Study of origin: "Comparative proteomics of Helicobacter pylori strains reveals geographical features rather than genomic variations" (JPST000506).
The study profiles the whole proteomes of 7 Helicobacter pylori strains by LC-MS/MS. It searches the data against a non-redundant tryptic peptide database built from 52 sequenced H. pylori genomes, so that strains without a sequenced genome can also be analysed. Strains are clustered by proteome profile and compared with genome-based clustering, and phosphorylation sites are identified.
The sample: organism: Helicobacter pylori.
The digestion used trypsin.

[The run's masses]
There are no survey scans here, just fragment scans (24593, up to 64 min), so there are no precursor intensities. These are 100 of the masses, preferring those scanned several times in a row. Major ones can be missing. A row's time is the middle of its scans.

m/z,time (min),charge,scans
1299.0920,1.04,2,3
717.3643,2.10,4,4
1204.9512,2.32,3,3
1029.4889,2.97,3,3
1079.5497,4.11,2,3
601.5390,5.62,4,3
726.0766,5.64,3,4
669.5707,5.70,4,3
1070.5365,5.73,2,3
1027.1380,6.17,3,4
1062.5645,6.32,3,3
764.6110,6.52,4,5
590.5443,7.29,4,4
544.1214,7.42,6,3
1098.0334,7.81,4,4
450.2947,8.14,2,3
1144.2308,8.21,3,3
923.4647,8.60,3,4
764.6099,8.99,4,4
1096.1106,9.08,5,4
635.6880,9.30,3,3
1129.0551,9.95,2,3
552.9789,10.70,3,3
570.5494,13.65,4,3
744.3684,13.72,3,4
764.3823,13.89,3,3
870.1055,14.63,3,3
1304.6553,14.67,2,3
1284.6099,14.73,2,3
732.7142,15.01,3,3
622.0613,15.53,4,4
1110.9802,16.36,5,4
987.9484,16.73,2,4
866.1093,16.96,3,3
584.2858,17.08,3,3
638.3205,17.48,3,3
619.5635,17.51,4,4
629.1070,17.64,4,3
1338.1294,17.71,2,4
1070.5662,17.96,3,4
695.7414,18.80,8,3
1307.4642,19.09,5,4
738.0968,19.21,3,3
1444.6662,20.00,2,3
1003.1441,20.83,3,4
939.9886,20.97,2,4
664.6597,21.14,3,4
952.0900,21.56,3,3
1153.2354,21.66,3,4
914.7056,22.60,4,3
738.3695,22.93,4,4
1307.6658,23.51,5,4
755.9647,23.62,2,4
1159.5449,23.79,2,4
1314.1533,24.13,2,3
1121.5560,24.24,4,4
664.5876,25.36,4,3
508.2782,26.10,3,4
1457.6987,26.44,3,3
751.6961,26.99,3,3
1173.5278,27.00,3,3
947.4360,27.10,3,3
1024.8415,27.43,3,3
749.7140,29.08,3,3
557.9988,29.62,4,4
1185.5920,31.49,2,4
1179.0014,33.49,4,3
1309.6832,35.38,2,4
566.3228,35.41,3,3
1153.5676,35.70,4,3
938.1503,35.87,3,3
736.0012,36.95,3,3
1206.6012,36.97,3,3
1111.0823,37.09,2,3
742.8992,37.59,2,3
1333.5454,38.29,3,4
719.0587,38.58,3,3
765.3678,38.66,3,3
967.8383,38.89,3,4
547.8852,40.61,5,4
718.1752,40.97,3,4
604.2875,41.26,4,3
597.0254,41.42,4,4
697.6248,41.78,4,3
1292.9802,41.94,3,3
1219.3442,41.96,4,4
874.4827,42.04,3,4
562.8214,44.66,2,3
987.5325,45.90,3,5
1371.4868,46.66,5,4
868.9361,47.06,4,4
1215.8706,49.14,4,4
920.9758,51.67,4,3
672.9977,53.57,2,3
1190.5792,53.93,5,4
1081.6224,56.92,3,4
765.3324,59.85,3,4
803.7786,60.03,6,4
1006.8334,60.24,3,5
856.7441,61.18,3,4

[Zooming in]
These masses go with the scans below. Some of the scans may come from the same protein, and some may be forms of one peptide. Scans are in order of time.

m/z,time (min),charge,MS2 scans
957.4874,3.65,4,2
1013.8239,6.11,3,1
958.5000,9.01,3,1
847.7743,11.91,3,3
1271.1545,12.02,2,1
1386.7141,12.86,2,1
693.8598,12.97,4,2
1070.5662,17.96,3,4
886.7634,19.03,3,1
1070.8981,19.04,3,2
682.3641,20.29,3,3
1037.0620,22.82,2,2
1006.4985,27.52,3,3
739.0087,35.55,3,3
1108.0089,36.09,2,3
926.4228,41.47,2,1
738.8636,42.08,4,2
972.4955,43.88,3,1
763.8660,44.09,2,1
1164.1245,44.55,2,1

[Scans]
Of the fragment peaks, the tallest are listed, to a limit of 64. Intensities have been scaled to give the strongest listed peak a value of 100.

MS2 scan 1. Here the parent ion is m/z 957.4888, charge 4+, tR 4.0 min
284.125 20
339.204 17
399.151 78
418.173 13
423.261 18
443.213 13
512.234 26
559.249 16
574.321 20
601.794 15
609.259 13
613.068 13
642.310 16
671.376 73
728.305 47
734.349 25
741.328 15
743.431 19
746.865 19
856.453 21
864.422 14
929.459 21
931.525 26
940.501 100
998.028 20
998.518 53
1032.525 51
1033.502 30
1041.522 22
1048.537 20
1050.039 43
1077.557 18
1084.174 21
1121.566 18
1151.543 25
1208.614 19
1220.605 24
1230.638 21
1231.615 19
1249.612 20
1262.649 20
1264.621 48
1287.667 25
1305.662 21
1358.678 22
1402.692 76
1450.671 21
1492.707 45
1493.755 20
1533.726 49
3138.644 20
Identified fragments: 671.376: y5, 1032.525: y19 2+, 1050.039: b19 2+, 931.525: y7, 1287.667: y12, 1041.522: b19-NH3 2+, 1230.638: y11, 1249.612: y23-NH3 2+, 423.261: y3, 339.204: internal-PQI
Peptide: TLNPQIAQVFISHEQGSFTPVMNGGGGQFITFYIK (toss-up)
Protein: SurA protein (B0X64_04930, A0A4Y4XKU2), if the peptide is right

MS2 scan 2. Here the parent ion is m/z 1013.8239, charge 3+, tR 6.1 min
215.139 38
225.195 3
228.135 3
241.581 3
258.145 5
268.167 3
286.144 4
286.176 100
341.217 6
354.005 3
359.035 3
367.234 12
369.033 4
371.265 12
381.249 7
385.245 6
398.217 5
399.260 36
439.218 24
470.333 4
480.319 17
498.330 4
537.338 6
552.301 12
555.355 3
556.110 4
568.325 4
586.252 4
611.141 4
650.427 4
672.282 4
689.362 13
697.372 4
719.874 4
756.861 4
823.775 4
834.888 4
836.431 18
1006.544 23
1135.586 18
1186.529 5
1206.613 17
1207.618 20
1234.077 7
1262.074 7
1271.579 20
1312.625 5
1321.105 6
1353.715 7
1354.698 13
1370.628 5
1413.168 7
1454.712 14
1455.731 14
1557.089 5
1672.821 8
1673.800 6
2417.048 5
Identified fragments: 286.176: b3, 215.139: b2, 399.260: b4, 439.218: y3, 1006.544: y8, 1207.618: b12 isotope, 1271.579: y22 2+, 836.431: y6, 1135.586: y9, 480.319: b5-H2O, 1206.613: b12, 1454.712: y12, 689.362: y5, 371.265: a4, 552.301: y4, 381.249: b4-H2O, 1413.168: y25 2+, 1234.077: y21-H2O 2+, 537.338: b6-H2O, 1321.105: y23 2+, 341.217: internal-ALVG, 1186.529: y20 2+, 398.217: internal-IFH, 258.145: y2-H2O, 650.427: b7-H2O, 498.330: b5, 470.333: a5, 268.167: b3-H2O, 555.355: b6, 228.135: internal-GLG
Peptide: TIALVGLGDQDTYSETFAEGIFHIYEK and a sodium ion in place of a proton (+21.982 Da), position not fixed by the fragments (very likely)
Protein: a variant or close relative of Flavodoxin (fldA, Q9ZK53)

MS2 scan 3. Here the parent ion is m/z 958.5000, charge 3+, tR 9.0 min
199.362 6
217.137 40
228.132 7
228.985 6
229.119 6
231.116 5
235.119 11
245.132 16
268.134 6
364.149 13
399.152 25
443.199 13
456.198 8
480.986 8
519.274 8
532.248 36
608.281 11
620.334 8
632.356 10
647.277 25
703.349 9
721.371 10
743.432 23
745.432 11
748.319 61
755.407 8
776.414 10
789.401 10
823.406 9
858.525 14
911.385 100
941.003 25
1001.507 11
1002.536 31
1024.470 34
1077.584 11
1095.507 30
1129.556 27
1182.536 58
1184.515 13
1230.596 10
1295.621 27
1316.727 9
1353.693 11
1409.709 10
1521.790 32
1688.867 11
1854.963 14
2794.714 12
Identified fragments: 911.385: y7, 748.319: y6, 1182.536: y10, 217.137: a2, 1024.470: y8, 1521.790: y13, 1095.507: y9, 1295.621: y11, 647.277: y5, 245.132: b2, 1854.963: y16, 364.149: internal-SEF, 443.199: b4-H2O, 1001.507: b9-H2O, 235.119: internal-PH, 608.281: b5, 703.349: b6-H2O, 456.198: y7 2+
Peptide: MLSEFLLANPHVLLISAIYTNDNER (near certain)
Protein: Methyl-accepting chemotaxis protein (F7218_01955, A0A7K1NZ06) (or a close relative)

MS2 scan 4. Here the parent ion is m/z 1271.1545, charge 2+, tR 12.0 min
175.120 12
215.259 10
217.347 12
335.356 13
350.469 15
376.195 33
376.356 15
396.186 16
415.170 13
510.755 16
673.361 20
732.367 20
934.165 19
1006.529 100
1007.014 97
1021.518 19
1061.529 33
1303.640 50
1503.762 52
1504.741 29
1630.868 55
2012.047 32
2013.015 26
Identified fragments: 1006.529: y18 2+, 1503.762: y13, 1303.640: y11, 376.195: y3, 1061.529: y9, 2012.047: y18, 732.367: y6, 1021.518: b10-NH3, 175.120: y1
Peptide: SLLESPPSNISLLESLENEISNR (very likely)
Protein: Isoprenyl transferase (uppS, A0AAD1DAH4)

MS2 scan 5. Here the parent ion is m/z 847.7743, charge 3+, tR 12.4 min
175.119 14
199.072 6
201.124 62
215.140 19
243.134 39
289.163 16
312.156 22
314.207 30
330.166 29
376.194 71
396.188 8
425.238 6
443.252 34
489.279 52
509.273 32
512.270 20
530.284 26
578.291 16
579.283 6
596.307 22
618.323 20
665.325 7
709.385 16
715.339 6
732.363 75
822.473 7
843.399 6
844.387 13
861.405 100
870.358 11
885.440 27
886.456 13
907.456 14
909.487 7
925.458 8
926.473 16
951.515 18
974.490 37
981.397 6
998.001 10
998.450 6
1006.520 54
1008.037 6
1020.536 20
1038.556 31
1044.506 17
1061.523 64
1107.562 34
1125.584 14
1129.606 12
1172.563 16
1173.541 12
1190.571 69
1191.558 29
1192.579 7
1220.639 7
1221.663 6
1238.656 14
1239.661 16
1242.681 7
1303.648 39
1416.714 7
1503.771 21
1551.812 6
Same neutral mass as scan 4, at another charge and at about the same time. The peaks in common include that scan's y1, y3, y6, y9, y11, y13 and y18 2+.
Identified fragments: 861.405: y7, 732.363: y6, 376.194: y3, 1190.571: y10, 1061.523: y9, 201.124: b2, 1006.520: y18 2+, 489.279: y4, 1303.648: y11, 243.134: internal-LE, 974.490: y8, 443.252: b4, 1107.562: b11-H2O, 509.273: internal-PPSNI, 1038.556: b10, 314.207: b3, 330.166: internal-LES, 530.284: b5, 312.156: internal-LES-H2O, 596.307: internal-PPSNIS, 1503.771: y13, 512.270: b5-H2O, 618.323: y5, 1020.536: b10-H2O, 215.140: internal-LE-CO, 1044.506: y9-NH3, 1172.563: y10-H2O, 289.163: y2, 1239.661: b12 isotope, 1125.584: b11, 907.456: b9-H2O, 1238.656: b12, 175.119: y1, 844.387: y7-NH3, 1173.541: y10-NH3, 998.001: y18-NH3 2+, 396.188: internal-PPSN, 925.458: b9, 1220.639: b12-H2O, 843.399: y7-H2O, 715.339: y6-NH3, 425.238: b4-H2O
Peptide: SLLESPPSNISLLESLENEISNR (near certain)
Protein: Isoprenyl transferase (uppS, A0AAD1DAH4)

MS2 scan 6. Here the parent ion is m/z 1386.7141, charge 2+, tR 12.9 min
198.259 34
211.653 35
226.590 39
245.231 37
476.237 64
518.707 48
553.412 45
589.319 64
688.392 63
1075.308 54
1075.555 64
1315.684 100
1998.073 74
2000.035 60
Identified fragments: 1315.684: y12, 476.237: y4, 589.319: y5, 688.392: y6
Peptide: AQFDSLIGNANNLVSNVNNVVLDVDK (toss-up)
Protein: MCE family protein (F7218_03135, A0A7K1P076), if the peptide is right

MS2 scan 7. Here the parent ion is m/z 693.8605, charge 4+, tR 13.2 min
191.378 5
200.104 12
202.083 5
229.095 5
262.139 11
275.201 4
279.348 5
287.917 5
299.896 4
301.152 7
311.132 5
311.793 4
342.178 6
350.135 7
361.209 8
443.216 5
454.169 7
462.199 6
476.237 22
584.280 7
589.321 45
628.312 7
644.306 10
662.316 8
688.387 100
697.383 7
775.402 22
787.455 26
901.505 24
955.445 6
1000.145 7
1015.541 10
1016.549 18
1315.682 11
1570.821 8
Identified fragments: 688.387: y6, 589.321: y5, 787.455: y7, 901.505: y8, 476.237: y4, 775.402: b7, 200.104: b2, 262.139: y2, 1315.682: y12, 644.306: b6-H2O, 1015.541: y9, 361.209: y3, 662.316: b6, 350.135: internal-FDS, 301.152: internal-VSN, 462.199: b4, 342.178: internal-NNL, 202.083: internal-SN, 229.095: internal-NN, 443.216: internal-LDVD
Peptide: AQFDSLIGNANNLVSNVNNVVLDVDK (near certain)
Protein: MCE family protein (F7218_03135, A0A7K1P076)

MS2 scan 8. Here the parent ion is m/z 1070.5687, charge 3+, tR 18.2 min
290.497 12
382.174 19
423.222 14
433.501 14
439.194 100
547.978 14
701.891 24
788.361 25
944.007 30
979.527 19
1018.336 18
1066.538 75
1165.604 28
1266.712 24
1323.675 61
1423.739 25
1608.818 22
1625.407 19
Identified fragments: 439.194: b5, 1066.538: y10, 1323.675: y13, 944.007: b19 2+, 1165.604: y11, 1608.818: y16, 382.174: b4, 423.222: y3
Peptide: [-17.0265]-QVNGGLKPVFALGHSLGEVSAVSLSGALDFEK (very likely)
Protein: Malonyl CoA-acyl carrier protein transacylase (AM496_01155, A0ABD4B7J0)

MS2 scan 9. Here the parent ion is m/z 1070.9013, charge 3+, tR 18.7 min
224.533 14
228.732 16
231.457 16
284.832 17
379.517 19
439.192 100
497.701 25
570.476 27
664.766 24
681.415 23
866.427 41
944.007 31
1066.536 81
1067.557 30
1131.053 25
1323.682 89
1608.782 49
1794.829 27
Identified fragments: 1323.682: y13, 1066.536: y10, 1608.782: y16, 866.427: y8
Peptide: [-17.0265]-QVDGGLKPVFALGHSLGEVSAVSLSGALDFEK (toss-up)
Protein: Malonyl CoA-acyl carrier protein transacylase (AM496_01155, A0ABD4B7J0) (or a close relative), if the peptide is right

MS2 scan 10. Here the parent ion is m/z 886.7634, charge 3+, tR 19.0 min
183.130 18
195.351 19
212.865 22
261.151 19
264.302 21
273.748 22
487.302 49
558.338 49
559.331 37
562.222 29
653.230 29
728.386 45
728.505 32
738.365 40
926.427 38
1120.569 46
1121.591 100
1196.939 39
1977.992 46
Identified fragments: 1977.992: b20, 738.365: y7
Peptide: GQSGFFGSNRPTRSPAVSSGTRGFNS (long shot)
Protein: a variant or close relative of UPF0323 lipoprotein jhp_0217 (jhp_0217, Q9ZMK2), if the peptide is right

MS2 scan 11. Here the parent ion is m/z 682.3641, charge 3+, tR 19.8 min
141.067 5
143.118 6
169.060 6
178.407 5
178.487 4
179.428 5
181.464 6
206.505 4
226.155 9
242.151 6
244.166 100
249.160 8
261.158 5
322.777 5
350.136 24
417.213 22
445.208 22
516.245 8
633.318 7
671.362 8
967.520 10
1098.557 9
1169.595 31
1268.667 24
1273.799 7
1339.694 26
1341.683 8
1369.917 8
Identified fragments: 244.166: y2, 350.136: b3, 445.208: b4-H2O, 226.155: y2-H2O, 516.245: b5-H2O, 671.362: y12 2+, 633.318: b6, 242.151: internal-AVA, 169.060: b2-H2O
Peptide: EGYLAVAMSGEIVLRPDPK (toss-up)
Protein: a variant or close relative of Neuraminyllactose-binding hemagglutinin (hpaA, Q48264), if the peptide is right

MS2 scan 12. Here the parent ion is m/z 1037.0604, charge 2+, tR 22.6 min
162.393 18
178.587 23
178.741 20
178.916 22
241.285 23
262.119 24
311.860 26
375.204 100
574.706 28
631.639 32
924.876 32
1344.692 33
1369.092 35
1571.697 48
Identified fragments: 375.204: b3, 1344.692: y12, 262.119: b2
Peptide: NFLLQILQTTFNTHASPK (toss-up)
Protein: a variant or close relative of UDP-MurNac-pentapeptide presynthetase MurF (B0X41_08405, A0AB36K9H4), if the peptide is right

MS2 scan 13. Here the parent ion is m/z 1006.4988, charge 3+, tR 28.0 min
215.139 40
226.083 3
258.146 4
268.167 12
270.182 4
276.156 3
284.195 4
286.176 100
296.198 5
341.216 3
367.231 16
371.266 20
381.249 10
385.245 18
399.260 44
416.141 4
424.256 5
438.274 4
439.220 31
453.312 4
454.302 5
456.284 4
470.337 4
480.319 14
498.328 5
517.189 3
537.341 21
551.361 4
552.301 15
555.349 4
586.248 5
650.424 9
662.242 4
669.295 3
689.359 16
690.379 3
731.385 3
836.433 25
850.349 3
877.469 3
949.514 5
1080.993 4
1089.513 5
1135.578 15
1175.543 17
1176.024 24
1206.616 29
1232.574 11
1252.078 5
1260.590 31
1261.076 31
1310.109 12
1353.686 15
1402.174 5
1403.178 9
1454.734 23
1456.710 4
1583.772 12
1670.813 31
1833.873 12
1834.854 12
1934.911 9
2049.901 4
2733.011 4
Compared with scan 2, the neutral mass is about 21.98 Da lighter. Recurring here: scan 2's b5, b6, y3, y4, y5, y6, y9 and y12. Shifted by that mass, divided by the ion's charge: scan 2's y20 2+ to 1175.543, y22 2+ to 1260.590, y23 2+ to 1310.109, y25 2+ to 1402.174.
Identified fragments: 286.176: b3, 399.260: b4, 215.139: b2, 439.220: y3, 1260.590: y22 2+, 1670.813: y14, 1206.616: y10, 836.433: y6, 1454.734: y12, 537.341: b6-H2O, 371.266: a4, 1175.543: y20 2+, 689.359: y5, 1135.578: y9, 1353.686: y11, 552.301: y4, 480.319: b5-H2O, 1310.109: y23 2+, 1583.772: y13, 1833.873: y15, 268.167: b3-H2O, 381.249: b4-H2O, 650.424: b7-H2O, 1934.911: y16, 1252.078: y22-NH3 2+, 949.514: y7, 1089.513: y18 2+, 498.328: b5, 1402.174: y25 2+, 258.146: y2-H2O, 555.349: b6, 470.337: a5, 270.182: internal-LVG, 1080.993: y18-NH3 2+, 416.141: internal-GDQD, 284.195: internal-ALV, 341.216: internal-ALVG, 276.156: y2
Peptide: TIALVGLGDQDTYSETFAEGIFHIYEK (near certain)
Protein: a variant or close relative of Flavodoxin (fldA, Q9ZK53)

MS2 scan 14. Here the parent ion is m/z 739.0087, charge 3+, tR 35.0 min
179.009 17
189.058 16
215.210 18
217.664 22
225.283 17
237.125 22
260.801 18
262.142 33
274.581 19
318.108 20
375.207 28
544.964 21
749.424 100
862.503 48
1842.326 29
Identified fragments: 749.424: y6, 862.503: y7, 262.142: y2, 375.207: y6 2+, 318.108: b3
Peptide: ADMYTYGFGTDMLFNIIDK (toss-up)
Protein: Outer membrane protein (HGK51_07265, A0ABD7CED5), if the peptide is right

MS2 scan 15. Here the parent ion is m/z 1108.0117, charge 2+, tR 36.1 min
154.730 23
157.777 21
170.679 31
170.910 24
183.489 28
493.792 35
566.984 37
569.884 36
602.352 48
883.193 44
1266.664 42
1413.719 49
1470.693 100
Identified fragments: 1413.719: y12, 602.352: y5, 1266.664: y11
Peptide: ADMYTYGFGTDMLFNIIDK (toss-up)
Protein: Outer membrane protein (HGK51_07265, A0ABD7CED5), if the peptide is right

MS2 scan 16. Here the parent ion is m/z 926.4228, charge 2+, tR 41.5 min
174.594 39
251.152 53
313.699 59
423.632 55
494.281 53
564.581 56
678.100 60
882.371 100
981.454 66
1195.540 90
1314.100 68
Identified fragments: 882.371: y7, 1195.540: y10, 981.454: y8
Peptide: GIEDELDVVEGMQFDR (toss-up)
Protein: Chaperonin GroEL (groEL, P42383), if the peptide is right

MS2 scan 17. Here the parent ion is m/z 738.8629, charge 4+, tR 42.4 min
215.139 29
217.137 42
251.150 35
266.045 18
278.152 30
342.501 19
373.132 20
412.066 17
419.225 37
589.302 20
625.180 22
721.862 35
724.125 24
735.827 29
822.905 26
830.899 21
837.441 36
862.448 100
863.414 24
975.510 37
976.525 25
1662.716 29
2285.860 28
Identified fragments: 862.448: y7, 975.510: y8, 721.862: b12 2+, 251.150: b2, 278.152: y2, 822.905: b14 2+, 373.132: internal-DQE
Peptide: LHFDYLFHQAAVSDTTMLDQELVMK (very likely)
Protein: a variant or close relative of ADP-glyceromanno-heptose 6-epimerase (rfaD, A0ABD7CDC5)

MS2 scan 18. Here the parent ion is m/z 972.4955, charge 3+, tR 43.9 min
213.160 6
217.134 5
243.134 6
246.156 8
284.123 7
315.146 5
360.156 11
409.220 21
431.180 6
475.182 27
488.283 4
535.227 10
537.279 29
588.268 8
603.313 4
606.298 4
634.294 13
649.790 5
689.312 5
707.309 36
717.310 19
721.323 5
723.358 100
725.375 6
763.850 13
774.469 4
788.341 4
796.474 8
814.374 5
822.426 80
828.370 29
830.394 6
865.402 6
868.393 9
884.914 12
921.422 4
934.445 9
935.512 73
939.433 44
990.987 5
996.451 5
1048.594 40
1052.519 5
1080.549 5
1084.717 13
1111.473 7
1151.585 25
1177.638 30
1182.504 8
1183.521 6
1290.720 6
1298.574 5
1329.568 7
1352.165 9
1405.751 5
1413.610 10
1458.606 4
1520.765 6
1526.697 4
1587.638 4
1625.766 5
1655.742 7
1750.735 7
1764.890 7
Identified fragments: 723.358: y5, 822.426: y6, 935.512: y7, 1048.594: y8, 1177.638: y9, 537.279: y4, 475.182: internal-PFDD, 1151.585: b12, 409.220: y3, 717.310: internal-PFDDLE, 360.156: internal-PFD, 535.227: internal-PGEGGH, 1352.165: y24 2+, 934.445: b18 2+, 246.156: y2, 588.268: internal-PFDDL, 1764.890: y14, 284.123: internal-PGE, 1290.720: y10, 1520.765: y12, 213.160: b2, 243.134: internal-LE, 1080.549: b11, 1405.751: y11, 990.987: b19 2+, 315.146: internal-WQ, 1625.766: b16
Peptide: VLPGEGGHVSFAPFDDLEILVWQYAR (near certain)
Protein: Glucokinase (glk, O25731)

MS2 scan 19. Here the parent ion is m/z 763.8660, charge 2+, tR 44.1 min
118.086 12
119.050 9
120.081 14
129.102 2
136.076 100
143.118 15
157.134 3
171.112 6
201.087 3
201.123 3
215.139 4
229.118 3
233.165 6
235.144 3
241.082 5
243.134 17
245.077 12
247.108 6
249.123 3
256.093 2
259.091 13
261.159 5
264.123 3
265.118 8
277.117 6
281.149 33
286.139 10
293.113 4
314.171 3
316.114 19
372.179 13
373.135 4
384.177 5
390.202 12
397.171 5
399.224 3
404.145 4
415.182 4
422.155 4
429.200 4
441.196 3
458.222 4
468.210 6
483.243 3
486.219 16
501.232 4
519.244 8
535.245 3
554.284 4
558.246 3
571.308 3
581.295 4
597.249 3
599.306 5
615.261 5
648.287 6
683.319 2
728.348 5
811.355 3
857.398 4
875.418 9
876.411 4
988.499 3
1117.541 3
Identified fragments: 136.076: immonium Y, 281.149: y2, 316.114: internal-DEA, 243.134: internal-IE, 486.219: b5, 143.118: a2, 120.081: immonium F, 259.091: internal-EE, 372.179: internal-LEE, 245.077: internal-DE, 118.086: y1, 390.202: internal-IEF, 286.139: b3, 875.418: b8, 519.244: internal-EFLE, 265.118: internal-EY-CO, 233.165: internal-FL-CO, 171.112: b2, 468.210: b5-H2O, 277.117: internal-EF, 261.159: internal-FL, 728.348: b7, 599.306: b6, 397.171: b4-H2O, 241.082: internal-EE-H2O, 293.113: internal-EY, 415.182: b4, 458.222: a5, 429.200: internal-LDEA, 422.155: internal-EEY, 857.398: b8-H2O, 215.139: internal-IE-CO, 404.145: internal-EEY-H2O, 581.295: b6-H2O, 988.499: b9, 229.118: internal-LD, 201.087: internal-EA, 571.308: a6, 314.171: internal-EAI, 249.123: internal-EF-CO, 1117.541: b10, 201.123: internal-LD-CO
Peptide: GLDEAIEFLEEYV (near certain)
Protein: Malonyl CoA-acyl carrier protein transacylase (AM496_01155, A0ABD4B7J0)

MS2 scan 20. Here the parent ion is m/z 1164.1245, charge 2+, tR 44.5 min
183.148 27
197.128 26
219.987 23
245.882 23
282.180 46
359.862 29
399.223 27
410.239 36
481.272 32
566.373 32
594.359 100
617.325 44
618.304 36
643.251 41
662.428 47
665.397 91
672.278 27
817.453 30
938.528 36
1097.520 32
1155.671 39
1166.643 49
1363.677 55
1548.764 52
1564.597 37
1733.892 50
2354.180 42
Identified fragments: 594.359: b6, 665.397: b7, 1363.677: y13, 1548.764: y15, 282.180: b3, 617.325: y5, 410.239: internal-PLAQ, 481.272: b5
Peptide: APLAQIAINAGYDGGVVVNEVQK picked at isotope +1 (very likely)
Protein: a variant or close relative of Chaperonin GroEL (groEL, P42383)

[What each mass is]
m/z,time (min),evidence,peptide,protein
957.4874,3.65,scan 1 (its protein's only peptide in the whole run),TLNPQIAQVFISHEQGSFTPVMNGGGGQFITFYIK (uncertain),"SurA protein (A0A4Y4XKU2), if the peptide is right (rests on one peptide)"
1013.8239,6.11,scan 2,"TIALVGLGDQDTYSETFAEGIFHIYEK, carrying a sodium ion in place of a proton (+21.982 Da) at an undetermined site",a variant or close relative of fldA
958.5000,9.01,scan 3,MLSEFLLANPHVLLISAIYTNDNER,Methyl-accepting chemotaxis protein (A0A7K1NZ06) (or a close relative)
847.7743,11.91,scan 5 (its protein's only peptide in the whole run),SLLESPPSNISLLESLENEISNR,uppS (rests on one peptide)
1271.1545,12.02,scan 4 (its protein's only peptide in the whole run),SLLESPPSNISLLESLENEISNR,uppS (rests on one peptide)
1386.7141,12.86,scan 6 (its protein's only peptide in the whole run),AQFDSLIGNANNLVSNVNNVVLDVDK (uncertain),"MCE family protein (A0A7K1P076), if the peptide is right (rests on one peptide)"
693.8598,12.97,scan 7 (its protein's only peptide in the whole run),AQFDSLIGNANNLVSNVNNVVLDVDK,MCE family protein (A0A7K1P076) (rests on one peptide)
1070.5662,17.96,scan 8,[-17.0265]-QVNGGLKPVFALGHSLGEVSAVSLSGALDFEK,Malonyl CoA-acyl carrier protein transacylase (A0ABD4B7J0)
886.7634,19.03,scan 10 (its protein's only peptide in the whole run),GQSGFFGSNRPTRSPAVSSGTRGFNS (only a guess),"a variant or close relative of jhp_0217, if the peptide is right (rests on one peptide)"
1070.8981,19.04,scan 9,[-17.0265]-QVDGGLKPVFALGHSLGEVSAVSLSGALDFEK (uncertain),"Malonyl CoA-acyl carrier protein transacylase (A0ABD4B7J0) (or a close relative), if the peptide is right"
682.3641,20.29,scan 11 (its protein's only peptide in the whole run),EGYLAVAMSGEIVLRPDPK (uncertain),"a variant or close relative of hpaA, if the peptide is right (rests on one peptide)"
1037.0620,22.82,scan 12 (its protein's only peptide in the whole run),NFLLQILQTTFNTHASPK (uncertain),"a variant or close relative of UDP-MurNac-pentapeptide presynthetase MurF (A0AB36K9H4), if the peptide is right (rests on one peptide)"
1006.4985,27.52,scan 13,TIALVGLGDQDTYSETFAEGIFHIYEK,a variant or close relative of fldA
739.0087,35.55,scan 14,ADMYTYGFGTDMLFNIIDK (uncertain),"Outer membrane protein (A0ABD7CED5), if the peptide is right"
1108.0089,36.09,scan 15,ADMYTYGFGTDMLFNIIDK (uncertain),"Outer membrane protein (A0ABD7CED5), if the peptide is right"
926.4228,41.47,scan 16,GIEDELDVVEGMQFDR (uncertain),"groEL, if the peptide is right"
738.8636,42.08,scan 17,LHFDYLFHQAAVSDTTMLDQELVMK,a variant or close relative of rfaD
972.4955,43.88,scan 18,VLPGEGGHVSFAPFDDLEILVWQYAR,glk
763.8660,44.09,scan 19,GLDEAIEFLEEYV,Malonyl CoA-acyl carrier protein transacylase (A0ABD4B7J0)
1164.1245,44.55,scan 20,APLAQIAINAGYDGGVVVNEVQK picked at isotope +1,a variant or close relative of groEL

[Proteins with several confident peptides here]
- Scans 8 and 19: 2 peptides of Malonyl CoA-acyl carrier protein transacylase (AM496_01155, A0ABD4B7J0). These scans cover residues 78-109 and 297-309 of its 309 residues. Scan 9 may belong here too.